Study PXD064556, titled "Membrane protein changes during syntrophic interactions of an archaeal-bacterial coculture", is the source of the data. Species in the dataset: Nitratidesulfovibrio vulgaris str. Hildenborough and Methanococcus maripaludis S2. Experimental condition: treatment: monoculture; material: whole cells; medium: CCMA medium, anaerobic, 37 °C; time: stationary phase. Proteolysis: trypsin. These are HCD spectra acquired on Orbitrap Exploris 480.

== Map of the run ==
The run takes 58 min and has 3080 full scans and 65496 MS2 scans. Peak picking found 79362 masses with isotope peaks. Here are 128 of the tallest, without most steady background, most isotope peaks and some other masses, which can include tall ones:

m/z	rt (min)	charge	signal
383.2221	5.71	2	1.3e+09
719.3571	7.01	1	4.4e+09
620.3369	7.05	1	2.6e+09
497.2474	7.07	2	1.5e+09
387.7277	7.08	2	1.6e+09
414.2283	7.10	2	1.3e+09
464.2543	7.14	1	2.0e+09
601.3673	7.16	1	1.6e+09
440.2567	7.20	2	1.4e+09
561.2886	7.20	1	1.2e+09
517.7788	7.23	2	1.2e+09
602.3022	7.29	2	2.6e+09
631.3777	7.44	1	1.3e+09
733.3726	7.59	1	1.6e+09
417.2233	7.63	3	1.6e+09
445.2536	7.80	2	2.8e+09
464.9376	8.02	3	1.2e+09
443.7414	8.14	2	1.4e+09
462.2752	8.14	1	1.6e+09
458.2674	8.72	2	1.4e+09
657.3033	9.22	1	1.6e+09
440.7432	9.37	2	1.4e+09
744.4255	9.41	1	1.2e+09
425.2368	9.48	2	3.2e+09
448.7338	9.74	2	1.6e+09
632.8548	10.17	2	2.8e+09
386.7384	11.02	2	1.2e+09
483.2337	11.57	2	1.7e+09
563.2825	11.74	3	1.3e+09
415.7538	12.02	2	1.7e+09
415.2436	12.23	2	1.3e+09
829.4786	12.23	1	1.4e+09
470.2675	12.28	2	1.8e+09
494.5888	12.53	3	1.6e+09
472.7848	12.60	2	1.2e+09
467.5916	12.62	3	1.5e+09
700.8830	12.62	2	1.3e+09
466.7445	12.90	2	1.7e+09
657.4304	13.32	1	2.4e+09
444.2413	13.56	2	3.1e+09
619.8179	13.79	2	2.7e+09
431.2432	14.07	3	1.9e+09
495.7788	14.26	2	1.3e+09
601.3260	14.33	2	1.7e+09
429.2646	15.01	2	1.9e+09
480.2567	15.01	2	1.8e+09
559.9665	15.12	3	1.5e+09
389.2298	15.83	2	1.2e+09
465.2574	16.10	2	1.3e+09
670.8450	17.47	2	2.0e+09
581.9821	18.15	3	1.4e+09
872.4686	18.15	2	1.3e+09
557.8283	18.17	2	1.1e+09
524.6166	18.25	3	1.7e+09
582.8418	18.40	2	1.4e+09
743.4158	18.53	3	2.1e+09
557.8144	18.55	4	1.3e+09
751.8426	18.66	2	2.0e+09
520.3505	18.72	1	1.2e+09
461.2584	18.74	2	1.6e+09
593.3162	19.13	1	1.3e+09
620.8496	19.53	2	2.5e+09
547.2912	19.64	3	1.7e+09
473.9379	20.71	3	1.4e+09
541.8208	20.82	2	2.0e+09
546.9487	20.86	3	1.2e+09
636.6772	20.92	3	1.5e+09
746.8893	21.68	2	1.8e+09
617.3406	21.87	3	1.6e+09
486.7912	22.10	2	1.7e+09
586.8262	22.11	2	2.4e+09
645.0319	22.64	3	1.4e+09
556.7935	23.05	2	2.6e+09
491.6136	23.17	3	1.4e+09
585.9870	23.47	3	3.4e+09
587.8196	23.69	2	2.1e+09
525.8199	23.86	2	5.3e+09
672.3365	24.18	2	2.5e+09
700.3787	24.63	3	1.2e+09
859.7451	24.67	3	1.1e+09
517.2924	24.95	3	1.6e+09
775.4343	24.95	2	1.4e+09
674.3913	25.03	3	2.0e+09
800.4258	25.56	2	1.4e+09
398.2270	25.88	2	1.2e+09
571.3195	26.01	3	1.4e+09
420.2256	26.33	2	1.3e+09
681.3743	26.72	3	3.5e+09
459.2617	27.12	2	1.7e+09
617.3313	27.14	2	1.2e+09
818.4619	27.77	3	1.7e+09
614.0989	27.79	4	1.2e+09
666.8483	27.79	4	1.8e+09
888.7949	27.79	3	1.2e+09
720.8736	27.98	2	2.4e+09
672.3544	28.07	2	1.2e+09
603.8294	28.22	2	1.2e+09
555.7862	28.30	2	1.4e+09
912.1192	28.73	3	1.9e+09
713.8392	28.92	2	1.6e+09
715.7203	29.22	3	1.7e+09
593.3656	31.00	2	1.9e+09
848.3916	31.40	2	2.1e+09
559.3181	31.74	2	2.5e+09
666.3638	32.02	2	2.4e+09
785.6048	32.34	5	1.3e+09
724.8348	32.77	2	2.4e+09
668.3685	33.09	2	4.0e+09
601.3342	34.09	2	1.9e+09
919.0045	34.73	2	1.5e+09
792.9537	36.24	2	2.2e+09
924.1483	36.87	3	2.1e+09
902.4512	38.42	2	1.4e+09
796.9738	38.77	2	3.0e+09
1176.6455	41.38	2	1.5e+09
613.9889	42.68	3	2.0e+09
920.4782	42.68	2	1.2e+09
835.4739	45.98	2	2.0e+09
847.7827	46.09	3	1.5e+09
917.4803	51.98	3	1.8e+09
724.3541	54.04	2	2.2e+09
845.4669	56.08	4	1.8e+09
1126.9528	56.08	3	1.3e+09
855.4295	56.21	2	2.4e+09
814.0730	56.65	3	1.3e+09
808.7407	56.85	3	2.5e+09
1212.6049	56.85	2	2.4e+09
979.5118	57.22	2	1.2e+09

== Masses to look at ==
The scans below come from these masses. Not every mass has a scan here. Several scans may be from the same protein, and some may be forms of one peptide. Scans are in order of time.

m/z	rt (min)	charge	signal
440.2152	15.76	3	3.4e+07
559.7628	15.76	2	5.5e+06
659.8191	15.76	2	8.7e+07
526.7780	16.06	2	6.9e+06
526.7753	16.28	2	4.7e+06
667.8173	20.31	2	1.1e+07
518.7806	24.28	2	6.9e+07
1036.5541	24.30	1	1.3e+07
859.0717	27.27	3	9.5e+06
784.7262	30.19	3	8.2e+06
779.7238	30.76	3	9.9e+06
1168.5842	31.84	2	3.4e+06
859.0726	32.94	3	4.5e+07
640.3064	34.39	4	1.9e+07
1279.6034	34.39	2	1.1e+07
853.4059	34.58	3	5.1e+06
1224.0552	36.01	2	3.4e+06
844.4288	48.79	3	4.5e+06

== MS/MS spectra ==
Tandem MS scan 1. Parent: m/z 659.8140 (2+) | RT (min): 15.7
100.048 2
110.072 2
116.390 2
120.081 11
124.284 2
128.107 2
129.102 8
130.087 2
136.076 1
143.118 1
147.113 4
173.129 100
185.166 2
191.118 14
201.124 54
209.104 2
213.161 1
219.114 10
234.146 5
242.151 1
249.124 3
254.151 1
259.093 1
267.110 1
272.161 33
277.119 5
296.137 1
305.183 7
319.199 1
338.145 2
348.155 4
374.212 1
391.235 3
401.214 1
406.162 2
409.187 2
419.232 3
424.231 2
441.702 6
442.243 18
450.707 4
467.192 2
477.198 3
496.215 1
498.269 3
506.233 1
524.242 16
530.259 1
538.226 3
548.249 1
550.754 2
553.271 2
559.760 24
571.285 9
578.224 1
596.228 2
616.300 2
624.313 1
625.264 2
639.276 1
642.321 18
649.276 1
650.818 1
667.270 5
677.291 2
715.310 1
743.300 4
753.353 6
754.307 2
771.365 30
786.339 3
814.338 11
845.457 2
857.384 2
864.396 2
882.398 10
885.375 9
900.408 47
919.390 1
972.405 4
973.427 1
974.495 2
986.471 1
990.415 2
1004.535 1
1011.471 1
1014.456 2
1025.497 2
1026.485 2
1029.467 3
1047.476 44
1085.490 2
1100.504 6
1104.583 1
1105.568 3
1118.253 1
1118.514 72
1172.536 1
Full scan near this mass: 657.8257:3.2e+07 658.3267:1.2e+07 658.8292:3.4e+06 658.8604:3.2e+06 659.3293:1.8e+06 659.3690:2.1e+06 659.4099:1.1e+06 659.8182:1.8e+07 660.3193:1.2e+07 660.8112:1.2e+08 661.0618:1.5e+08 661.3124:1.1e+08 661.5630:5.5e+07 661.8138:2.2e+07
Peaks accounted for:
| m/z | ion |
|---|---|
| 147.113 | y1 |
| 234.146 | y2 |
| 305.183 | y3 |
| 442.243 | y4 |
| 571.285 | y5 |
| 642.321 | y6 |
| 771.365 | y7 |
| 900.408 | y8 |
| 450.707 | y8++ |
| 1047.476 | y9 |
| 524.242 | y9++ |
| 1118.514 | y10 |
| 559.760 | y10++ |
| 616.300 | y11++ |
| 201.124 | b2 |
| 272.161 | b3 |
| 419.232 | b4 |
| 1014.456 | b9 |
| 1085.490 | b10 |
| 129.102 | y1-H2O |
| 130.087 | y1-NH3 |
| 424.231 | y4-H2O |
| 553.271 | y5-H2O |
| 624.313 | y6-H2O |
| 753.353 | y7-H2O |
| 882.398 | y8-H2O |
| 441.702 | y8-H2O++ |
| 1029.467 | y9-H2O |
| 1100.504 | y10-H2O |
| 550.754 | y10-H2O++ |
| 254.151 | b3-H2O |
| 530.259 | b5-H2O |
| 173.129 | a2 |
| 391.235 | a4 |
| 650.818 | p-H2O++ |
| 191.118 | int AF-CO |
| 209.104 | int HA |
| 219.114 | int AF |
| 249.124 | int FE-CO |
| 259.093 | int EE |
| 267.110 | int EH |
| 277.119 | int FE |
| 296.137 | int HAS |
| 338.145 | int AEH |
| 348.155 | int AFE |
| 406.162 | int FEE |
| 409.187 | int AEHA |
| 467.192 | int EAEH |
| 477.198 | int AFEE |
| 110.072 | Imm-H |
| 120.081 | Imm-F |
Proposed sequence: SIAFEEAEHASK
Probability: 90%
Probable co-eluting peptide: SEKESFIPPER (2+), giving y3 401.214, y4 498.269, y7 845.457, y8 974.495

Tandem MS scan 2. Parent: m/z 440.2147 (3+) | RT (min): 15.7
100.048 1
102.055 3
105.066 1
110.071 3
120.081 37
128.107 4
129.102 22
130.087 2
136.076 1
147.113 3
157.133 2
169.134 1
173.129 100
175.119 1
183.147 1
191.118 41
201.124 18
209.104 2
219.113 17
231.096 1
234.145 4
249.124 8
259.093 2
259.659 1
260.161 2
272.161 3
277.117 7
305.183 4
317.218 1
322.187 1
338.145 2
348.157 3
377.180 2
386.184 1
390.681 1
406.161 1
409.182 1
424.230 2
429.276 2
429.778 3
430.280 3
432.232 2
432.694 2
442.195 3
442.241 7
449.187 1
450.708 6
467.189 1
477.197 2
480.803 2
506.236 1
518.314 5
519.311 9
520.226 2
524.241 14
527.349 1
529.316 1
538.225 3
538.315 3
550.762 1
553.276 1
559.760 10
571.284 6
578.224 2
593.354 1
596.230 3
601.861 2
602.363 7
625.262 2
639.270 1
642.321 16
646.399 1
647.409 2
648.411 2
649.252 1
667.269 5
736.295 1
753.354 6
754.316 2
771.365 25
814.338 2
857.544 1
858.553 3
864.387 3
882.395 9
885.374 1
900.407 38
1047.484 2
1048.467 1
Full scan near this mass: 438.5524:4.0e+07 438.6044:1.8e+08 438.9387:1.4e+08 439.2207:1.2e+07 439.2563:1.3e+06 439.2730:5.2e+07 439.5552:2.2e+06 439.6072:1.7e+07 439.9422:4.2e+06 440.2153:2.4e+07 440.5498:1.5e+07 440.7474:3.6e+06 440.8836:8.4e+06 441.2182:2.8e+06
Same neutral mass as scan 1, in a different charge state and at about the same time. The peaks in common include scan 1's y5, y6, y7, y8, y8++, y9, y9++ and y10++.
Peaks accounted for:
| m/z | ion |
|---|---|
| 147.113 | y1 |
| 234.145 | y2 |
| 305.183 | y3 |
| 442.241 | y4 |
| 571.284 | y5 |
| 642.321 | y6 |
| 771.365 | y7 |
| 386.184 | y7++ |
| 900.407 | y8 |
| 450.708 | y8++ |
| 1047.484 | y9 |
| 524.241 | y9++ |
| 559.760 | y10++ |
| 201.124 | b2 |
| 272.161 | b3 |
| 129.102 | y1-H2O |
| 130.087 | y1-NH3 |
| 424.230 | y4-H2O |
| 553.276 | y5-H2O |
| 753.354 | y7-H2O |
| 377.180 | y7-H2O++ |
| 882.395 | y8-H2O |
| 442.195 | y8-NH3++ |
| 173.129 | a2 |
| 191.118 | int AF-CO |
| 209.104 | int HA |
| 219.113 | int AF |
| 231.096 | int EE-CO |
| 249.124 | int FE-CO |
| 259.093 | int EE |
| 277.117 | int FE |
| 338.145 | int AEH |
| 348.157 | int AFE |
| 406.161 | int FEE |
| 409.182 | int AEHA |
| 467.189 | int EAEH |
| 477.197 | int AFEE |
| 102.055 | Imm-E |
| 110.071 | Imm-H |
| 120.081 | Imm-F |
Proposed sequence: SIAFEEAEHASK
Probability: 99%

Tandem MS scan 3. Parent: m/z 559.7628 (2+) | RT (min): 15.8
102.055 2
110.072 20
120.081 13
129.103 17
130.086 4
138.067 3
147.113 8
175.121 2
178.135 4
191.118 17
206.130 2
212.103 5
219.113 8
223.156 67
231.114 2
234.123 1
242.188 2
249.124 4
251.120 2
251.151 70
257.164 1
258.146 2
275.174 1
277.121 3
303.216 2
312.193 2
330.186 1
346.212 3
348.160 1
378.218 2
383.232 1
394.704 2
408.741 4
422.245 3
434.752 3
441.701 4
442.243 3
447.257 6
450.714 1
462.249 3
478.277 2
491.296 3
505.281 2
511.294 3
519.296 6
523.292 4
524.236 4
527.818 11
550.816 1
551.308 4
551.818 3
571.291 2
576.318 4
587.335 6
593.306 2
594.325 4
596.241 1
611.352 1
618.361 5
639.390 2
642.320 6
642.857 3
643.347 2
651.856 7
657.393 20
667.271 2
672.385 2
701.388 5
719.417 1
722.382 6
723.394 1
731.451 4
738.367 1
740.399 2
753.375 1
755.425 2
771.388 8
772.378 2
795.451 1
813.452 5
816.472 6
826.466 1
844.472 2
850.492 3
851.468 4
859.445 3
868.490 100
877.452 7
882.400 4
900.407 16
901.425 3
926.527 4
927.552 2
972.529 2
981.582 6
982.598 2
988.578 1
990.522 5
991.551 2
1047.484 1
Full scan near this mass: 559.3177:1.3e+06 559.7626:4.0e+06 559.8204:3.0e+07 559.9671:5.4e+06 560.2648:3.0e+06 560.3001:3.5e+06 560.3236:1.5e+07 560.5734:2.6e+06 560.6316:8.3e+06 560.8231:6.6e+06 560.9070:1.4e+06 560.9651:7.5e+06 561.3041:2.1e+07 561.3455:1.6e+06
Compared with scan 1, this peptide measures about 200.10 Da lighter. The two peak together, so the shorter may have broken off the longer in the ion source. Recurring here: that scan's y1, y4, y5, y6, y8, y8++, y9 and y9++.
Peaks accounted for:
| m/z | ion |
|---|---|
| 147.113 | y1 |
| 442.243 | y4 |
| 571.291 | y5 |
| 642.320 | y6 |
| 900.407 | y8 |
| 450.714 | y8++ |
| 1047.484 | y9 |
| 524.236 | y9++ |
| 219.113 | b2 |
| 348.160 | b3 |
| 129.103 | y1-H2O |
| 130.086 | y1-NH3 |
| 882.400 | y8-H2O |
| 441.701 | y8-H2O++ |
| 191.118 | a2 |
| 102.055 | Imm-E |
| 110.072 | Imm-H |
| 120.081 | Imm-F |
Proposed sequence: AFEEAEHASK
Probability: 85%

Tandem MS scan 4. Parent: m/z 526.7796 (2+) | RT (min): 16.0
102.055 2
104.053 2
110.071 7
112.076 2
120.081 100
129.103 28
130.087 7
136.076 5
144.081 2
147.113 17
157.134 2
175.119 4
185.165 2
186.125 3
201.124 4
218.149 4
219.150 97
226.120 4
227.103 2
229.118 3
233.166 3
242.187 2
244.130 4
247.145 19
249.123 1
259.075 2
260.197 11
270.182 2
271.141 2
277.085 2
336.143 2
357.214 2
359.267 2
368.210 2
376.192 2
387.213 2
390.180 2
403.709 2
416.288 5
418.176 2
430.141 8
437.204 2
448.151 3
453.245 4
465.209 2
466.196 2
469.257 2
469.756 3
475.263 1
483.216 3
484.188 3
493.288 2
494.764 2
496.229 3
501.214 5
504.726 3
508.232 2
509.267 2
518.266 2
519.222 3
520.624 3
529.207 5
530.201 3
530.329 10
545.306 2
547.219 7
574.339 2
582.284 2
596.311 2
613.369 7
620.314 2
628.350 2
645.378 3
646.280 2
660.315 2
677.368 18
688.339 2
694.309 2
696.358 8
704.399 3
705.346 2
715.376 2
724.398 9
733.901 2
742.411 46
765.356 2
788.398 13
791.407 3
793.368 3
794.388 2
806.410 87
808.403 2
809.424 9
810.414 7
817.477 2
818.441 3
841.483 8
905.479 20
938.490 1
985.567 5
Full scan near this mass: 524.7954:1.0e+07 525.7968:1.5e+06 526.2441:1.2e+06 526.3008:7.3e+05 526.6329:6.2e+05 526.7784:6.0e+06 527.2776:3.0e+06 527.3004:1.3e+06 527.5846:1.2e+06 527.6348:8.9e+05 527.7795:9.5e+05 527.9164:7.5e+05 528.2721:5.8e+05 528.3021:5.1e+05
Peaks accounted for:
| m/z | ion |
|---|---|
| 147.113 | y1 |
| 260.197 | y2 |
| 359.267 | y3 |
| 416.288 | y4 |
| 530.329 | y5 |
| 677.368 | y6 |
| 806.410 | y7 |
| 403.709 | y7++ |
| 905.479 | y8 |
| 453.245 | y8++ |
| 247.145 | b2 |
| 376.192 | b3 |
| 129.103 | y1-H2O |
| 130.087 | y1-NH3 |
| 242.187 | y2-H2O |
| 613.369 | y6-CH4SO |
| 742.411 | y7-CH4SO |
| 788.398 | y7-H2O |
| 841.483 | y8-CH4SO |
| 219.150 | a2 |
| 518.266 | p-NH3++ |
| 201.124 | int VE-CO |
| 229.118 | int VE |
| 259.075 | int EM[+15.9949]-H2O |
| 270.182 | int GVI |
| 271.141 | int NGV |
| 277.085 | int EM[+15.9949] |
| 418.176 | int M[+15.9949]NGV |
| 448.151 | int EM[+15.9949]NG |
| 102.055 | Imm-E |
| 104.053 | Imm-M |
| 120.081 | Imm-F |
Proposed sequence: FVEM[+15.9949]NGVIK
Probability: 99%

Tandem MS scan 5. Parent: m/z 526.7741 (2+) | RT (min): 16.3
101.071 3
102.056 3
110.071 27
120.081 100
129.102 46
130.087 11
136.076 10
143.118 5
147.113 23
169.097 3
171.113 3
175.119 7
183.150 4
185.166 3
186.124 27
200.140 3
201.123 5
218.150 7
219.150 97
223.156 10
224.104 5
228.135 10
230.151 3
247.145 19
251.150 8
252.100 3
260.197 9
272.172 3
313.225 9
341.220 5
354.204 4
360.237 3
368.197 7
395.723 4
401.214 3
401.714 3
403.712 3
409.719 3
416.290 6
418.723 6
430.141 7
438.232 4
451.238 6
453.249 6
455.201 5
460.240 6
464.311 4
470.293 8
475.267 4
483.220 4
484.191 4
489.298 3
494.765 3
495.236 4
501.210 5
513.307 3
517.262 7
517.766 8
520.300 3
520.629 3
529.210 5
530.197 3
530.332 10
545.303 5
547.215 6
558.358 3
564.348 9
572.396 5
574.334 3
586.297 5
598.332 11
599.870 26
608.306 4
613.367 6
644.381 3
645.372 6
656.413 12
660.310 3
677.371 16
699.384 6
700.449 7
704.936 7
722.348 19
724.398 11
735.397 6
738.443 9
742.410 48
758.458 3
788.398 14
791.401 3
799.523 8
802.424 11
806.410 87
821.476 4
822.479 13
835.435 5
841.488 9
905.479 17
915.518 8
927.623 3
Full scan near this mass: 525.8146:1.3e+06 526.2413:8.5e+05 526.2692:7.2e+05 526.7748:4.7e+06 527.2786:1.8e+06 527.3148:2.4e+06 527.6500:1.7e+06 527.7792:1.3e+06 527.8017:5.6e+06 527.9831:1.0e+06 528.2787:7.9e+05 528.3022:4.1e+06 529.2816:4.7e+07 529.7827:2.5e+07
The same precursor as scan 4 and at about the same time. Recurring here: that scan's y2, y4, y5, y6, y7, y7++, y8 and y8++.
Peaks accounted for:
| m/z | ion |
|---|---|
| 147.113 | y1 |
| 260.197 | y2 |
| 416.290 | y4 |
| 530.332 | y5 |
| 677.371 | y6 |
| 806.410 | y7 |
| 403.712 | y7++ |
| 905.479 | y8 |
| 453.249 | y8++ |
| 247.145 | b2 |
| 129.102 | y1-H2O |
| 130.087 | y1-NH3 |
| 513.307 | y5-NH3 |
| 613.367 | y6-CH4SO |
| 742.410 | y7-CH4SO |
| 788.398 | y7-H2O |
| 219.150 | a2 |
| 517.766 | p-H2O++ |
| 102.056 | Imm-E |
| 120.081 | Imm-F |
Proposed sequence: FVEM[+15.9949]NGVIK
Probability: 90%
Probable co-eluting peptide: HLEDLNIAK (2+), giving y2 218.150, b2 251.150, b5 608.306, b6 722.348, b7 835.435, y8 915.518

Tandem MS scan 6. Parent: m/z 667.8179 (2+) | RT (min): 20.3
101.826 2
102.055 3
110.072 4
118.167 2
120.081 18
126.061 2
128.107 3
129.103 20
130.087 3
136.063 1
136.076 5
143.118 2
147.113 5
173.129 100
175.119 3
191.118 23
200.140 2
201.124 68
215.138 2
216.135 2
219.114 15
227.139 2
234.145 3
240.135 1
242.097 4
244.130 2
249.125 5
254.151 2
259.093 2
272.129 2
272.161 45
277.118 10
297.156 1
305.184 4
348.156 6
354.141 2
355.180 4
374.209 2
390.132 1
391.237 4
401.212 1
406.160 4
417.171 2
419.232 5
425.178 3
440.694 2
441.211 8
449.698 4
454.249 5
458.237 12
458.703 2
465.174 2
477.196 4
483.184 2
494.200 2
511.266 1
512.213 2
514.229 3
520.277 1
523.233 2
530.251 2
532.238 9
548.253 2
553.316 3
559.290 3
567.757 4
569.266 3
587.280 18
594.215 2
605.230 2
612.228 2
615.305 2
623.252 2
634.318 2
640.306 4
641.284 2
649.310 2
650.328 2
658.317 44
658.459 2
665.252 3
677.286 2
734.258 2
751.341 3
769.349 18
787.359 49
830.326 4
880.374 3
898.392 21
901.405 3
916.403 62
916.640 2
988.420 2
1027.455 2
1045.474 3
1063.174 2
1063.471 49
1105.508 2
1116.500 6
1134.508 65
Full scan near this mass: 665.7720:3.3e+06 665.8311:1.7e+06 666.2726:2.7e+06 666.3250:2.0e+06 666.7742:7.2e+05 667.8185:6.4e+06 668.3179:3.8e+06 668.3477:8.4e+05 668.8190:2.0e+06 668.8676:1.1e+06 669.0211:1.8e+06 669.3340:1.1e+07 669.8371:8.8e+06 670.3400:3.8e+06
Relative to scan 2, this peptide measures about 16.00 Da heavier. The peaks in common include that scan's b2, b3, y1, y2 and y3. Shifted by that mass: that scan's y4 to 458.237, y5 to 587.280, y6 to 658.317, y7 to 787.359, y8 to 916.403.
Peaks accounted for:
| m/z | ion |
|---|---|
| 147.113 | y1 |
| 234.145 | y2 |
| 305.184 | y3 |
| 458.237 | y4 |
| 587.280 | y5 |
| 658.317 | y6 |
| 787.359 | y7 |
| 916.403 | y8 |
| 458.703 | y8++ |
| 1063.471 | y9 |
| 532.238 | y9++ |
| 1134.508 | y10 |
| 567.757 | y10++ |
| 201.124 | b2 |
| 272.161 | b3 |
| 419.232 | b4 |
| 129.103 | y1-H2O |
| 130.087 | y1-NH3 |
| 216.135 | y2-H2O |
| 441.211 | y4-NH3 |
| 569.266 | y5-H2O |
| 640.306 | y6-H2O |
| 769.349 | y7-H2O |
| 898.392 | y8-H2O |
| 449.698 | y8-H2O++ |
| 523.233 | y9-H2O++ |
| 1116.500 | y10-H2O |
| 254.151 | b3-H2O |
| 173.129 | a2 |
| 391.237 | a4 |
| 191.118 | int AF-CO |
| 219.114 | int AF |
| 249.125 | int FE-CO |
| 259.093 | int EE |
| 277.118 | int FE |
| 348.156 | int AFE |
| 354.141 | int AEH[+15.9949] |
| 406.160 | int FEE |
| 425.178 | int AEH[+15.9949]A |
| 477.196 | int AFEE |
| 483.184 | int EAEH[+15.9949] |
| 102.055 | Imm-E |
| 110.072 | Imm-H |
| 120.081 | Imm-F |
Proposed sequence: SIAFEEAEH[+15.9949]ASK
Probability: 90%

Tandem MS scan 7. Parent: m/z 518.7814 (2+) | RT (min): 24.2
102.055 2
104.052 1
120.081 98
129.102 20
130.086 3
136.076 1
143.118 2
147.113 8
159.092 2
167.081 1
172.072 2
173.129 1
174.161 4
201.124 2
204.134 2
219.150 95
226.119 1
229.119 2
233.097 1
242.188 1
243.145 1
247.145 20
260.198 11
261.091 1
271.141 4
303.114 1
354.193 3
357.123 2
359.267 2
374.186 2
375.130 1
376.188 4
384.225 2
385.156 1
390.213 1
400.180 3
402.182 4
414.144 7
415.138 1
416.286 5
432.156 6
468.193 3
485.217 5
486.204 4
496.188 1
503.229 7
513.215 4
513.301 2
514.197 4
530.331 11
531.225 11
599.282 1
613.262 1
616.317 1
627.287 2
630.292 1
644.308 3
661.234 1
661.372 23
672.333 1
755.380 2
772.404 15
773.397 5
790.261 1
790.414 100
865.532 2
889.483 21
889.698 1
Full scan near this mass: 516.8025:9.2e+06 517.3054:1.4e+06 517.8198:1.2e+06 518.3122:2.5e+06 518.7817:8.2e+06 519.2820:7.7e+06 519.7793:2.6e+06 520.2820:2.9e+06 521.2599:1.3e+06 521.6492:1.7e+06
Compared with scan 5, this peptide measures about 15.99 Da lighter. Recurring here: that scan's b2, y1, y2, y4 and y5. Moved by the same mass: that scan's y6 to 661.372, y7 to 790.414, y8 to 889.483.
Peaks accounted for:
| m/z | ion |
|---|---|
| 147.113 | y1 |
| 260.198 | y2 |
| 359.267 | y3 |
| 416.286 | y4 |
| 530.331 | y5 |
| 661.372 | y6 |
| 790.414 | y7 |
| 889.483 | y8 |
| 247.145 | b2 |
| 376.188 | b3 |
| 129.102 | y1-H2O |
| 130.086 | y1-NH3 |
| 242.188 | y2-H2O |
| 513.301 | y5-NH3 |
| 772.404 | y7-H2O |
| 219.150 | a2 |
| 172.072 | int NG |
| 201.124 | int VE-CO |
| 229.119 | int VE |
| 233.097 | int EM-CO |
| 261.091 | int EM |
| 271.141 | int NGV |
| 303.114 | int MNG |
| 384.225 | int NGVI |
| 402.182 | int MNGV |
| 432.156 | int EMNG |
| 102.055 | Imm-E |
| 104.052 | Imm-M |
| 120.081 | Imm-F |
Proposed sequence: FVEMNGVIK
Probability: 99%

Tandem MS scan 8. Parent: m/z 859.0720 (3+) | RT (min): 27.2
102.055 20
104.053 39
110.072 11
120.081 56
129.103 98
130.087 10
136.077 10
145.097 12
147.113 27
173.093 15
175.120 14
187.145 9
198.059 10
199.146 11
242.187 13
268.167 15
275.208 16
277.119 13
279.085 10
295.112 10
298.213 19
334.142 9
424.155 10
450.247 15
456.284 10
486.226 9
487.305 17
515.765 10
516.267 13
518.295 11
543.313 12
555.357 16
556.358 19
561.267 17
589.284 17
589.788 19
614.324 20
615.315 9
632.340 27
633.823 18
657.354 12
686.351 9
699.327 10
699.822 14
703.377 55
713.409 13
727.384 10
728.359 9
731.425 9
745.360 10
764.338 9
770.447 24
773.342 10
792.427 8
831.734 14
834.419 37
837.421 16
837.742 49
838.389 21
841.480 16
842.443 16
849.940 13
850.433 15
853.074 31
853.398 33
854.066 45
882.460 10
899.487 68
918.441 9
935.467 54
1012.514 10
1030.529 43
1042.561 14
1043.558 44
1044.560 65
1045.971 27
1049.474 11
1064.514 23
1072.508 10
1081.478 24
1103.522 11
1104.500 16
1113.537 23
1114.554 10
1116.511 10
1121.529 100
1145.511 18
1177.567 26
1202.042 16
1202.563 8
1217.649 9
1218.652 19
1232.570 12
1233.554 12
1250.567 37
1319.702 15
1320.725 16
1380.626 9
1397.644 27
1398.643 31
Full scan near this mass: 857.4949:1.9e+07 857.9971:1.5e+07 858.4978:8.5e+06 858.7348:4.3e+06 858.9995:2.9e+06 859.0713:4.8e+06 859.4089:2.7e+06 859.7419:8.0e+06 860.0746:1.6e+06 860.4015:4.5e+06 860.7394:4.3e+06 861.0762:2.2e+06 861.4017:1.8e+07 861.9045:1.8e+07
Peaks accounted for:
| m/z | ion |
|---|---|
| 147.113 | y1 |
| 275.208 | y2 |
| 518.295 | y4 |
| 632.340 | y5 |
| 703.377 | y6 |
| 834.419 | y7 |
| 935.467 | y8 |
| 1064.514 | y9 |
| 1121.529 | y10 |
| 561.267 | y10++ |
| 1250.567 | y11 |
| 1397.644 | y12 |
| 699.327 | y12++ |
| 173.093 | b2 |
| 543.313 | b5 |
| 657.354 | b6 |
| 770.447 | b7 |
| 899.487 | b8 |
| 450.247 | b8++ |
| 1030.529 | b9 |
| 515.765 | b9++ |
| 1177.567 | b10 |
| 589.284 | b10++ |
| 129.103 | y1-H2O |
| 130.087 | y1-NH3 |
| 614.324 | y5-H2O |
| 615.315 | y5-NH3 |
| 686.351 | y6-NH3 |
| 918.441 | y8-NH3 |
| 1103.522 | y10-H2O |
| 1104.500 | y10-NH3 |
| 1232.570 | y11-H2O |
| 1233.554 | y11-NH3 |
| 1380.626 | y12-NH3 |
| 764.338 | y13-NH3++ |
| 268.167 | b3-H2O |
| 882.460 | b8-NH3 |
| 1012.514 | b9-H2O |
| 145.097 | a2 |
| 853.074 | p-NH3+++ |
| 242.187 | int LK |
| 277.119 | int FE |
| 279.085 | int MM[+15.9949] |
| 295.112 | int M[+15.9949]F |
| 334.142 | int FEG |
| 424.155 | int M[+15.9949]FE |
| 102.055 | Imm-E |
| 104.053 | Imm-M |
| 120.081 | Imm-F |
| 516.267 | b9++ isotope |
| 589.788 | b10++ isotope |
| 1398.643 | y12 isotope |
Proposed sequence: ATLKENLEMM[+15.9949]FEGETMANNEKK picked at isotope +1
Probability: 99%

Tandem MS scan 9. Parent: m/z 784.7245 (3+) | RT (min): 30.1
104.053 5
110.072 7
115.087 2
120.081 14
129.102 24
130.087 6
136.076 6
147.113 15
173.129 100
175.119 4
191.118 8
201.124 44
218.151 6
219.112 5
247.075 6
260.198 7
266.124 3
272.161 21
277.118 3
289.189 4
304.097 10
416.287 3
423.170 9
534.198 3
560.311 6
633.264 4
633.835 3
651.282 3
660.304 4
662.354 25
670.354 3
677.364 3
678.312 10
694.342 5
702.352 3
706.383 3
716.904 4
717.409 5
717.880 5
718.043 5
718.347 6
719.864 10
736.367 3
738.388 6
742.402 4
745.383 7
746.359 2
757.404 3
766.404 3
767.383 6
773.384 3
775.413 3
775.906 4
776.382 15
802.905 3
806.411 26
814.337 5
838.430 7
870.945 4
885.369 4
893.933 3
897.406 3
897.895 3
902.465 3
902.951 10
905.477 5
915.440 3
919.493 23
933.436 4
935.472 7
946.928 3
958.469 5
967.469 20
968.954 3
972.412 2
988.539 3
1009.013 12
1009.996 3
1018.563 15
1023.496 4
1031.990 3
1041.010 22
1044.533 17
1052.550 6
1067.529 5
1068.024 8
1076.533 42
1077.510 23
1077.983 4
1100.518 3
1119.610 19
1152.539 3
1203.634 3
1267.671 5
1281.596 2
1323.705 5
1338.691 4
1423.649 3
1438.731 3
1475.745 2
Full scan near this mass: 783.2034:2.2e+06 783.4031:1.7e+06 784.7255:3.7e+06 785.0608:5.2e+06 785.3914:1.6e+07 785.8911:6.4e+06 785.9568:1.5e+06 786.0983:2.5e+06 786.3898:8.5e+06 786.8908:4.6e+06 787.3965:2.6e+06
Compared with scan 6, the neutral mass is about 1017.53 Da heavier. The peaks in common include that scan's b2, b3 and y1. Shifted by that mass, divided by the ion's charge: scan 6's y8++ to 967.469 (y17++ here), y9++ to 1041.010 (y18++ here), y10++ to 1076.533 (y19++ here).
Peaks accounted for:
| m/z | ion |
|---|---|
| 147.113 | y1 |
| 260.198 | y2 |
| 416.287 | y4 |
| 677.364 | y6 |
| 806.411 | y7 |
| 905.477 | y8 |
| 1052.550 | y9 |
| 1267.671 | y11 |
| 1338.691 | y12 |
| 738.388 | y13++ |
| 802.905 | y14++ |
| 838.430 | y15++ |
| 902.951 | y16++ |
| 967.469 | y17++ |
| 1041.010 | y18++ |
| 694.342 | y18+++ |
| 1076.533 | y19++ |
| 201.124 | b2 |
| 272.161 | b3 |
| 968.954 | b17++ |
| 129.102 | y1-H2O |
| 130.087 | y1-NH3 |
| 893.933 | y16-H2O++ |
| 935.472 | y17-CH4SO++ |
| 958.469 | y17-H2O++ |
| 1009.013 | y18-CH4SO++ |
| 1031.990 | y18-H2O++ |
| 1067.529 | y19-H2O++ |
| 1068.024 | y19-NH3++ |
| 173.129 | a2 |
| 191.118 | int AF-CO |
| 219.112 | int AF |
| 277.118 | int FE |
| 104.053 | Imm-M |
| 110.072 | Imm-H |
| 120.081 | Imm-F |
Proposed sequence: SIAFEEAEHASKFVEM[+15.9949]NGVIK
Probability: 99%

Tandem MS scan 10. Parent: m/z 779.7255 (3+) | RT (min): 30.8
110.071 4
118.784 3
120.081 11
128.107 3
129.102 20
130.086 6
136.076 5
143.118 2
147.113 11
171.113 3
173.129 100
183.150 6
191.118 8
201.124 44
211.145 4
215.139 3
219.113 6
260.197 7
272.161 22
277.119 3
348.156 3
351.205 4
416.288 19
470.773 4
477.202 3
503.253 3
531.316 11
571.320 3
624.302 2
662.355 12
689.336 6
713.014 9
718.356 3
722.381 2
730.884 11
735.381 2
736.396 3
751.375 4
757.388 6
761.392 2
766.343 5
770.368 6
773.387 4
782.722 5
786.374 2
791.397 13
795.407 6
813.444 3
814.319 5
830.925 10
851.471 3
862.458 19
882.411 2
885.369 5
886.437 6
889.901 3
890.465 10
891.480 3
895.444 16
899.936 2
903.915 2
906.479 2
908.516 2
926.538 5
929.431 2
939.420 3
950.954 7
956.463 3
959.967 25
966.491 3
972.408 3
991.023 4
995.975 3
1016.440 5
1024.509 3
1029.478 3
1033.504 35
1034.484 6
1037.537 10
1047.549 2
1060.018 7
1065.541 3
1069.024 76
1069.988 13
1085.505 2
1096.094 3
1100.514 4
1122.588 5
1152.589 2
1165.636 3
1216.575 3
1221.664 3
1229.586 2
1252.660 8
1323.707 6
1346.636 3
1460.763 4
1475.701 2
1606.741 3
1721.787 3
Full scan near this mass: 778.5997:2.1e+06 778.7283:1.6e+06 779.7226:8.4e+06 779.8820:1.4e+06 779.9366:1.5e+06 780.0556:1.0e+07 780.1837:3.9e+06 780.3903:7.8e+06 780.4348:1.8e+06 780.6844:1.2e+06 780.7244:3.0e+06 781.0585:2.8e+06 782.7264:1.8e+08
Against scan 9, the neutral mass is about 15.00 Da lighter. The peaks in common include that scan's b2, b3, y1, y2 and y4. Shifted by that mass: that scan's y6 to 662.355, y7 to 791.397, y8 to 890.465, y9 to 1037.537, y11 to 1252.660.
Peaks accounted for:
| m/z | ion |
|---|---|
| 147.113 | y1 |
| 260.197 | y2 |
| 416.288 | y4 |
| 531.316 | y5 |
| 662.355 | y6 |
| 791.397 | y7 |
| 890.465 | y8 |
| 1037.537 | y9 |
| 1165.636 | y10 |
| 1252.660 | y11 |
| 1323.707 | y12 |
| 1460.763 | y13 |
| 730.884 | y13++ |
| 795.407 | y14++ |
| 830.925 | y15++ |
| 895.444 | y16++ |
| 959.967 | y17++ |
| 1033.504 | y18++ |
| 689.336 | y18+++ |
| 1069.024 | y19++ |
| 713.014 | y19+++ |
| 201.124 | b2 |
| 272.161 | b3 |
| 1085.505 | b10 |
| 903.915 | b16++ |
| 129.102 | y1-H2O |
| 130.086 | y1-NH3 |
| 773.387 | y7-H2O |
| 886.437 | y16-H2O++ |
| 950.954 | y17-H2O++ |
| 1024.509 | y18-H2O++ |
| 1060.018 | y19-H2O++ |
| 173.129 | a2 |
| 191.118 | int AF-CO |
| 219.113 | int AF |
| 277.119 | int FE |
| 348.156 | int AFE |
| 477.202 | int AFEE |
| 110.071 | Imm-H |
| 120.081 | Imm-F |
Proposed sequence: SIAFEEAEHASKFVEMN[+0.9840]GVIK
Probability: 99%

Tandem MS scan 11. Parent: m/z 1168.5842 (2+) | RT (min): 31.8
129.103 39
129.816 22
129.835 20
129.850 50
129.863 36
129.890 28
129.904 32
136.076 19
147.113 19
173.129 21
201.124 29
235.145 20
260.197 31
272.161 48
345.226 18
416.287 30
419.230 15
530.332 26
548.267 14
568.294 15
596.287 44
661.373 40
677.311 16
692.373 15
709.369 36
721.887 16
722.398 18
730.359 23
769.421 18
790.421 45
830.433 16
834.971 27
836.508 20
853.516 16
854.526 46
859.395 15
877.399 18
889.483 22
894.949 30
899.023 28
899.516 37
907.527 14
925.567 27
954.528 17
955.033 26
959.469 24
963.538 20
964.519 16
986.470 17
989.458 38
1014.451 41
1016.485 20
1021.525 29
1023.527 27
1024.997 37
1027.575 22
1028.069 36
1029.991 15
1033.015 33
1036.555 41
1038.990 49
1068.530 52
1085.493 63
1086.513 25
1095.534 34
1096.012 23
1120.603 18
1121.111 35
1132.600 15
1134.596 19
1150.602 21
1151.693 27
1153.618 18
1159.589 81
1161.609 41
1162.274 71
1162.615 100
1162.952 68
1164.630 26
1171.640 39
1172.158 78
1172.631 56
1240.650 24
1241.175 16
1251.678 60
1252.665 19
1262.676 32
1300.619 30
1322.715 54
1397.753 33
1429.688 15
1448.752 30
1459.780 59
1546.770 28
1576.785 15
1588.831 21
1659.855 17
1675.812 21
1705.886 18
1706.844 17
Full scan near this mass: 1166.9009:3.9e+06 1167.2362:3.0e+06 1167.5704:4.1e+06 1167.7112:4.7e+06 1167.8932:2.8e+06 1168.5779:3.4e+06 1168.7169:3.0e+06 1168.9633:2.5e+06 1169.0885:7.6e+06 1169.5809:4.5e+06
Compared with scan 10, this peptide measures about 1.00 Da lighter. Shared peaks include that scan's b2, b3, b10, y1, y2 and y4. Moved by the same mass: scan 10's y8 to 889.483, y9 to 1036.555, y11 to 1251.678, y12 to 1322.715, y13 to 1459.780.
Peaks accounted for:
| m/z | ion |
|---|---|
| 147.113 | y1 |
| 260.197 | y2 |
| 416.287 | y4 |
| 530.332 | y5 |
| 661.373 | y6 |
| 790.421 | y7 |
| 889.483 | y8 |
| 1036.555 | y9 |
| 1251.678 | y11 |
| 1322.715 | y12 |
| 1459.780 | y13 |
| 1588.831 | y14 |
| 1659.855 | y15 |
| 830.433 | y15++ |
| 894.949 | y16++ |
| 959.469 | y17++ |
| 1033.015 | y18++ |
| 1068.530 | y19++ |
| 201.124 | b2 |
| 272.161 | b3 |
| 419.230 | b4 |
| 548.267 | b5 |
| 677.311 | b6 |
| 877.399 | b8 |
| 1014.451 | b9 |
| 1085.493 | b10 |
| 1300.619 | b12 |
| 1546.770 | b14 |
| 1675.812 | b15 |
| 989.458 | b18++ |
| 1038.990 | b19++ |
| 1095.534 | b20++ |
| 129.103 | y1-H2O |
| 721.887 | y13-NH3++ |
| 859.395 | b8-H2O |
| 1429.688 | b13-H2O |
| 1029.991 | b19-H2O++ |
| 173.129 | a2 |
| 1159.589 | p-H2O++ |
Proposed sequence: SIAFEEAEHASKFVEMNGVIK
Probability: 99%

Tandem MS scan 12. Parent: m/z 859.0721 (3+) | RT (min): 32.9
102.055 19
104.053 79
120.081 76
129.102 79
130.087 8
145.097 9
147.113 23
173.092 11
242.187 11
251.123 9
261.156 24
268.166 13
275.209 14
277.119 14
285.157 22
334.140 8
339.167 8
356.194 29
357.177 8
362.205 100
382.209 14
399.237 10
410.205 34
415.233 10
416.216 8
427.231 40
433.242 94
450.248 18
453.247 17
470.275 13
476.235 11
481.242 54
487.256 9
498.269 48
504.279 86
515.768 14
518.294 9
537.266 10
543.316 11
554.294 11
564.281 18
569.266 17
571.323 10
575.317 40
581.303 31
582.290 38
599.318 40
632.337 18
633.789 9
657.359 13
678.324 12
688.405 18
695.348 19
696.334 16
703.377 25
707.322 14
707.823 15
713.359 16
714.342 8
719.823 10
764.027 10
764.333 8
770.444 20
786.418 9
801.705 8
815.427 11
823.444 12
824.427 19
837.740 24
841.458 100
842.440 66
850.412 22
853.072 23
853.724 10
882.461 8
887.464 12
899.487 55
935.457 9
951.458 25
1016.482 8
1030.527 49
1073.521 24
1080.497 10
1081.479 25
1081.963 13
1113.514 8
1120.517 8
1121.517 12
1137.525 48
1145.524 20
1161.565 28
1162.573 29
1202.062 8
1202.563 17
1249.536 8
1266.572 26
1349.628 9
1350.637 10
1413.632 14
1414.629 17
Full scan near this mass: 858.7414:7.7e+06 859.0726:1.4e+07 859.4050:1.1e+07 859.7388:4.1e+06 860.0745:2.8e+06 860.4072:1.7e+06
Peaks accounted for:
| m/z | ion |
|---|---|
| 147.113 | y1 |
| 275.209 | y2 |
| 518.294 | y4 |
| 632.337 | y5 |
| 703.377 | y6 |
| 850.412 | y7 |
| 951.458 | y8 |
| 476.235 | y8++ |
| 1080.497 | y9 |
| 1137.525 | y10 |
| 569.266 | y10++ |
| 1266.572 | y11 |
| 633.789 | y11++ |
| 1413.632 | y12 |
| 707.322 | y12++ |
| 173.092 | b2 |
| 543.316 | b5 |
| 657.359 | b6 |
| 770.444 | b7 |
| 899.487 | b8 |
| 450.248 | b8++ |
| 1030.527 | b9 |
| 515.768 | b9++ |
| 1161.565 | b10 |
| 129.102 | y1-H2O |
| 130.087 | y1-NH3 |
| 786.418 | y7-CH4SO |
| 887.464 | y8-CH4SO |
| 1073.521 | y10-CH4SO |
| 537.266 | y10-CH4SO++ |
| 1202.563 | y11-CH4SO |
| 1249.536 | y11-NH3 |
| 764.333 | y13-NH3++ |
| 268.166 | b3-H2O |
| 882.461 | b8-NH3 |
| 145.097 | a2 |
| 334.140 | int FEG |
| 339.167 | int ENL-H2O |
| 357.177 | int ENL |
| 102.055 | Imm-E |
| 104.053 | Imm-M |
| 120.081 | Imm-F |
| 707.823 | y12++ isotope |
| 1162.573 | b10 isotope |
| 1414.629 | y12 isotope |
Proposed sequence: ATLKENLEMMFEGETM[+15.9949]ANNEKK picked at isotope +1
Probability: 99%

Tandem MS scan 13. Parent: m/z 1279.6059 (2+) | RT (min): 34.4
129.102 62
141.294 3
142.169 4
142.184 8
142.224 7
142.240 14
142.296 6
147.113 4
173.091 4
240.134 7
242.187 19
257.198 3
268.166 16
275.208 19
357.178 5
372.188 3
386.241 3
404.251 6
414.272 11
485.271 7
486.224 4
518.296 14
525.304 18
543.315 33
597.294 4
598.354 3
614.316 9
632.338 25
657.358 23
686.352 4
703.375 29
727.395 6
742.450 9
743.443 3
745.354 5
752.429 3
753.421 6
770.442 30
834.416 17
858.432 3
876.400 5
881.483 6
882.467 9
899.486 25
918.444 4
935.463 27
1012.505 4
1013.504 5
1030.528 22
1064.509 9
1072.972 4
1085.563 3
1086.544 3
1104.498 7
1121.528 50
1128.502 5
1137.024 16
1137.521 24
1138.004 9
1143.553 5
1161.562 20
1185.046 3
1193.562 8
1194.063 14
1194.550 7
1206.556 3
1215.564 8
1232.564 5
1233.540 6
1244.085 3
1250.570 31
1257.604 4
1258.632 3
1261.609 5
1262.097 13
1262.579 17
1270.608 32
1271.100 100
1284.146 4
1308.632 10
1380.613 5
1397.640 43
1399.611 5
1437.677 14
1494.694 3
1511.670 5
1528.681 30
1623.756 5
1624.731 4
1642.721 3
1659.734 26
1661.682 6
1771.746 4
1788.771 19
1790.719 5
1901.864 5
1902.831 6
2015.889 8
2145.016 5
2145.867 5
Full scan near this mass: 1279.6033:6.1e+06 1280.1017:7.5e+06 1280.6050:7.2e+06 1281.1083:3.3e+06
Peaks accounted for:
| m/z | ion |
|---|---|
| 147.113 | y1 |
| 275.208 | y2 |
| 404.251 | y3 |
| 518.296 | y4 |
| 632.338 | y5 |
| 703.375 | y6 |
| 834.416 | y7 |
| 935.463 | y8 |
| 1064.509 | y9 |
| 1121.528 | y10 |
| 1250.570 | y11 |
| 1397.640 | y12 |
| 1528.681 | y13 |
| 1659.734 | y14 |
| 1788.771 | y15 |
| 1901.864 | y16 |
| 2015.889 | y17 |
| 1072.972 | y18++ |
| 1137.024 | y19++ |
| 1193.562 | y20++ |
| 1244.085 | y21++ |
| 173.091 | b2 |
| 414.272 | b4 |
| 543.315 | b5 |
| 657.358 | b6 |
| 770.442 | b7 |
| 899.486 | b8 |
| 1030.528 | b9 |
| 1161.562 | b10 |
| 1308.632 | b11 |
| 1437.677 | b12 |
| 1494.694 | b13 |
| 1623.756 | b14 |
| 1206.556 | b21++ |
| 129.102 | y1-H2O |
| 257.198 | y2-H2O |
| 386.241 | y3-H2O |
| 686.352 | y6-NH3 |
| 918.444 | y8-NH3 |
| 1104.498 | y10-NH3 |
| 1232.564 | y11-H2O |
| 1233.540 | y11-NH3 |
| 1380.613 | y12-NH3 |
| 1771.746 | y15-NH3 |
| 1128.502 | y19-NH3++ |
| 1185.046 | y20-NH3++ |
| 268.166 | b3-H2O |
| 525.304 | b5-H2O |
| 752.429 | b7-H2O |
| 753.421 | b7-NH3 |
| 881.483 | b8-H2O |
| 882.467 | b8-NH3 |
| 1013.504 | b9-NH3 |
| 1143.553 | b10-H2O |
| 742.450 | a7 |
| 1270.608 | p-H2O++ |
| 1271.100 | p-NH3++ |
| 242.187 | int LK |
| 357.178 | int ENL |
| 372.188 | int KEN |
| 485.271 | int LKEN |
| 486.224 | int ENLE |
| 1137.521 | y19++ isotope |
| 1194.063 | y20++ isotope |
Proposed sequence: ATLKENLEMMFEGETMANNEKK
Probability: 99%

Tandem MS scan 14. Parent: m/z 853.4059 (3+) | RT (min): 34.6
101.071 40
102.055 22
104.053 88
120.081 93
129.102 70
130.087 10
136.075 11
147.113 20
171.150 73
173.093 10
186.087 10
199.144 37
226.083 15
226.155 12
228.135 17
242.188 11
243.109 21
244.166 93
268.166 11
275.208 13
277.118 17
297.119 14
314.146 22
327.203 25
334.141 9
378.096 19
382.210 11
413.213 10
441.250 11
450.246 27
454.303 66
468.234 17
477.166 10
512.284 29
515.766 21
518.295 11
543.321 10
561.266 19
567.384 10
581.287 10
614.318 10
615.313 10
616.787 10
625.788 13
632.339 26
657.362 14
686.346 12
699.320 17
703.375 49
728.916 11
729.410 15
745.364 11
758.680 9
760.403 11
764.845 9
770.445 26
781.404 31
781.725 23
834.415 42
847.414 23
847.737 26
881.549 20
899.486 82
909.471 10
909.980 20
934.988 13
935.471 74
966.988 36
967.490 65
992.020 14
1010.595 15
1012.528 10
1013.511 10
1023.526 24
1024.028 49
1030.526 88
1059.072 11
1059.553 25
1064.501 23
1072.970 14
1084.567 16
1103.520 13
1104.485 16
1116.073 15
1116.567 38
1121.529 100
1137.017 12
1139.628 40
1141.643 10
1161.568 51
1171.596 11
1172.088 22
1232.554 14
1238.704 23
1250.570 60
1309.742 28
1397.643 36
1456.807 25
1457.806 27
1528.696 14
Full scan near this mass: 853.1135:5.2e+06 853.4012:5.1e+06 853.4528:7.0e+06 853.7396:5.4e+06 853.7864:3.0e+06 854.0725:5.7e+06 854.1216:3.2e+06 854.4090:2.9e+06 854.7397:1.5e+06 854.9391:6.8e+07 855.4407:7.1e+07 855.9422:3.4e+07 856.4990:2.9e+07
Same neutral mass as scan 13, at another charge and at about the same time. Shared peaks include scan 13's y7, y8, y9, y10, y11, y12, y18++ and y19++.
Peaks accounted for:
| m/z | ion |
|---|---|
| 147.113 | y1 |
| 275.208 | y2 |
| 518.295 | y4 |
| 632.339 | y5 |
| 703.375 | y6 |
| 834.415 | y7 |
| 935.471 | y8 |
| 468.234 | y8++ |
| 1064.501 | y9 |
| 1121.529 | y10 |
| 561.266 | y10++ |
| 1250.570 | y11 |
| 625.788 | y11++ |
| 1397.643 | y12 |
| 699.320 | y12++ |
| 764.845 | y13++ |
| 1072.970 | y18++ |
| 1137.017 | y19++ |
| 173.093 | b2 |
| 657.362 | b6 |
| 770.445 | b7 |
| 899.486 | b8 |
| 450.246 | b8++ |
| 1030.526 | b9 |
| 515.766 | b9++ |
| 1161.568 | b10 |
| 581.287 | b10++ |
| 129.102 | y1-H2O |
| 130.087 | y1-NH3 |
| 615.313 | y5-NH3 |
| 686.346 | y6-NH3 |
| 1103.520 | y10-H2O |
| 1232.554 | y11-H2O |
| 616.787 | y11-H2O++ |
| 268.166 | b3-H2O |
| 186.087 | int AN |
| 228.135 | int NL |
| 242.188 | int LK |
| 277.118 | int FE |
| 334.141 | int FEG |
| 102.055 | Imm-E |
| 104.053 | Imm-M |
| 120.081 | Imm-F |
Proposed sequence: ATLKENLEMMFEGETMANNEKK
Probability: 99%
Probable co-eluting peptide: VVQNAIDDM[+15.9949]VFAVEEGKEIPLPK (3+), giving b2 199.144, y2 244.166, b3 327.203, b4 441.250, y4 454.303, b5 512.284, y5 567.384, y8 881.549, y9 1010.595, y10 1139.628, y11 1238.704, y12 1309.742, y13 1456.807

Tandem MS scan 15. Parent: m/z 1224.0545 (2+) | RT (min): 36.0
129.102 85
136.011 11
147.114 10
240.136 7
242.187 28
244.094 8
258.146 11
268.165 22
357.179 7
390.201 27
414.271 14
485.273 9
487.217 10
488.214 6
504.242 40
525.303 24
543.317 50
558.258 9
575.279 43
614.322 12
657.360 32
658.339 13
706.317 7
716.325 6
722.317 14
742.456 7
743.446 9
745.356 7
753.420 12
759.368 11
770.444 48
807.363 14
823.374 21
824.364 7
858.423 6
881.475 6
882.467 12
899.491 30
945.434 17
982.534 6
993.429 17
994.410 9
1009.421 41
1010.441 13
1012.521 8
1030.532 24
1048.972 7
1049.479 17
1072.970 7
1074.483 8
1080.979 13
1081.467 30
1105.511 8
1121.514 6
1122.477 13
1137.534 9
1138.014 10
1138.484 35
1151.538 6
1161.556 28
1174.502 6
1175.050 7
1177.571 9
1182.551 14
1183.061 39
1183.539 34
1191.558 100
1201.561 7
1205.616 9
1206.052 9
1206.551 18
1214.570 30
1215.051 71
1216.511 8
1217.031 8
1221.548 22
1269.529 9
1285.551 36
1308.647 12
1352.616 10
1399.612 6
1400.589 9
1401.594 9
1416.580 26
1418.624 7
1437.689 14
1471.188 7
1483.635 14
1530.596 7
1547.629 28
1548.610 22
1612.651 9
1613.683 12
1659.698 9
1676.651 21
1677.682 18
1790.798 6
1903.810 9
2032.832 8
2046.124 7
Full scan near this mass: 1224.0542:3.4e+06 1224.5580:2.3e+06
Peaks accounted for:
| m/z | ion |
|---|---|
| 147.114 | y1 |
| 390.201 | y3 |
| 504.242 | y4 |
| 575.279 | y5 |
| 722.317 | y6 |
| 823.374 | y7 |
| 1009.421 | y9 |
| 1138.484 | y10 |
| 1285.551 | y11 |
| 1416.580 | y12 |
| 1547.629 | y13 |
| 1676.651 | y14 |
| 1903.810 | y16 |
| 2032.832 | y17 |
| 1080.979 | y18++ |
| 1137.534 | y19++ |
| 414.271 | b4 |
| 543.317 | b5 |
| 657.360 | b6 |
| 770.444 | b7 |
| 899.491 | b8 |
| 1030.532 | b9 |
| 1161.556 | b10 |
| 1308.647 | b11 |
| 1437.689 | b12 |
| 129.102 | y1-H2O |
| 258.146 | y2-H2O |
| 487.217 | y4-NH3 |
| 558.258 | y5-NH3 |
| 759.368 | y7-CH4SO |
| 945.434 | y9-CH4SO |
| 1074.483 | y10-CH4SO |
| 1221.548 | y11-CH4SO |
| 1483.635 | y13-CH4SO |
| 1530.596 | y13-NH3 |
| 1048.972 | y18-CH4SO++ |
| 1105.511 | y19-CH4SO++ |
| 268.165 | b3-H2O |
| 525.303 | b5-H2O |
| 753.420 | b7-NH3 |
| 881.475 | b8-H2O |
| 882.467 | b8-NH3 |
| 1012.521 | b9-H2O |
| 1191.558 | p-CH4SO++ |
| 1214.570 | p-H2O++ |
| 1215.051 | p-NH3++ |
| 242.187 | int LK |
| 244.094 | int EN |
| 357.179 | int ENL |
| 485.273 | int LKEN |
| 1049.479 | y18-CH4SO++ isotope |
Proposed sequence: ATLKENLEMMFEGETM[+15.9949]ANNEK picked at isotope +1
Probability: 99%

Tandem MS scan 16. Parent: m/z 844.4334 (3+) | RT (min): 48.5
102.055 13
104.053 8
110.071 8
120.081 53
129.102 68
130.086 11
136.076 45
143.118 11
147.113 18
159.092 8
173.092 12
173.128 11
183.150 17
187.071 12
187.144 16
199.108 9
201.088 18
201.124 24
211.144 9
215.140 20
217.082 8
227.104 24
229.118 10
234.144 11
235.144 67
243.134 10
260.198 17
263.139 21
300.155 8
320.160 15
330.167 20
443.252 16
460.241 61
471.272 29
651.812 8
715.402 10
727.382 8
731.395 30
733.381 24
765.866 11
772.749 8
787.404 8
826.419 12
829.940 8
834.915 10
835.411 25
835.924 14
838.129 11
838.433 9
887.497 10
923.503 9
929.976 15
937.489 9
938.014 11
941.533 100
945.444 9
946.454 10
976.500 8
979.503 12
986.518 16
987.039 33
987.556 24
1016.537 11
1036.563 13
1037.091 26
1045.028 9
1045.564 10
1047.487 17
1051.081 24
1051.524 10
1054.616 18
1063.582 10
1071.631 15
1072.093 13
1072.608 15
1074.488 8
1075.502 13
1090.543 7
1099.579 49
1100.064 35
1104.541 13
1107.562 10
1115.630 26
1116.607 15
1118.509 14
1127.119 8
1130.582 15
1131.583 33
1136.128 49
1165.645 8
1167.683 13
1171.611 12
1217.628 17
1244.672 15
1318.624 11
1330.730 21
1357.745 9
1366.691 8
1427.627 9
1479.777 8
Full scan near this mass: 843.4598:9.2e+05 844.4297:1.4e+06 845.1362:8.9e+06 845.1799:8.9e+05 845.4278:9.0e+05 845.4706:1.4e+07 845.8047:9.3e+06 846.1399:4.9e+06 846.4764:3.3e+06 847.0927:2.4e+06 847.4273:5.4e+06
Against scan 1, this peptide measures about 1212.66 Da heavier. Recurring here: that scan's y1, y2 and y10.
Peaks accounted for:
| m/z | ion |
|---|---|
| 147.113 | y1 |
| 234.144 | y2 |
| 1118.509 | y10 |
| 1318.624 | y12 |
| 829.940 | y15++ |
| 929.976 | y17++ |
| 986.518 | y18++ |
| 733.381 | y20+++ |
| 187.071 | b2 |
| 129.102 | y1-H2O |
| 130.086 | y1-NH3 |
| 102.055 | a1 |
| 110.071 | Imm-H |
| 120.081 | Imm-F |
Proposed sequence: EGFPEIAEVLKSIAFEEAEHASK
Probability: 90%
Probable co-eluting peptide: YVGLDAEETFKLLIPLGTIPESK (3+), giving b2 263.139, b3 320.160, y4 460.241, y7 731.395, y9 941.533, y10 1054.616, b12 1366.691, b13 1479.777

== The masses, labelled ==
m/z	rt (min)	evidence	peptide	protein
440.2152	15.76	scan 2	SIAFEEAEHASK	Rubrerythrin (Q6LY55)
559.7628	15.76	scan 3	AFEEAEHASK	Rubrerythrin (Q6LY55)
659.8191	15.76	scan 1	SIAFEEAEHASK	Rubrerythrin (Q6LY55)
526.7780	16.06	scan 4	FVEM[+15.9949]NGVIK	Rubrerythrin (Q6LY55)
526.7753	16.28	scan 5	FVEM[+15.9949]NGVIK	Rubrerythrin (Q6LY55)
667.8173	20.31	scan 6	SIAFEEAEH[+15.9949]ASK	Rubrerythrin (Q6LY55)
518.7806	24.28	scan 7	FVEMNGVIK	Rubrerythrin (Q6LY55)
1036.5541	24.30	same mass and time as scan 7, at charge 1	FVEMNGVIK	Rubrerythrin (Q6LY55)
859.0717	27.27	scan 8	ATLKENLEMM[+15.9949]FEGETMANNEKK picked at isotope +1	Rubrerythrin (Q6LY55)
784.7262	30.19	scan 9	SIAFEEAEHASKFVEM[+15.9949]NGVIK	Rubrerythrin (Q6LY55)
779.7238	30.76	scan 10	SIAFEEAEHASKFVEMN[+0.9840]GVIK	Rubrerythrin (Q6LY55)
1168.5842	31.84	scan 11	SIAFEEAEHASKFVEMNGVIK	Rubrerythrin (Q6LY55)
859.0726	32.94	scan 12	ATLKENLEMMFEGETM[+15.9949]ANNEKK picked at isotope +1	Rubrerythrin (Q6LY55)
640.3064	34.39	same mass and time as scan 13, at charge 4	ATLKENLEMMFEGETMANNEKK	Rubrerythrin (Q6LY55)
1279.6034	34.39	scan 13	ATLKENLEMMFEGETMANNEKK	Rubrerythrin (Q6LY55)
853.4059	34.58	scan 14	ATLKENLEMMFEGETMANNEKK	Rubrerythrin (Q6LY55)
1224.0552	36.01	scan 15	ATLKENLEMMFEGETM[+15.9949]ANNEK picked at isotope +1	Rubrerythrin (Q6LY55)
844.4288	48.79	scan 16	EGFPEIAEVLKSIAFEEAEHASK	Rubrerythrin (Q6LY55)

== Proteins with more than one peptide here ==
- Scans 1, 2, 3, 4, 5, 6, 7, 8, 9, 10, 11, 12, 13, 14, 15 and 16: 7 peptides of Rubrerythrin (MMP1136, Q6LY55). These scans cover residues 45-98 of its 139 residues.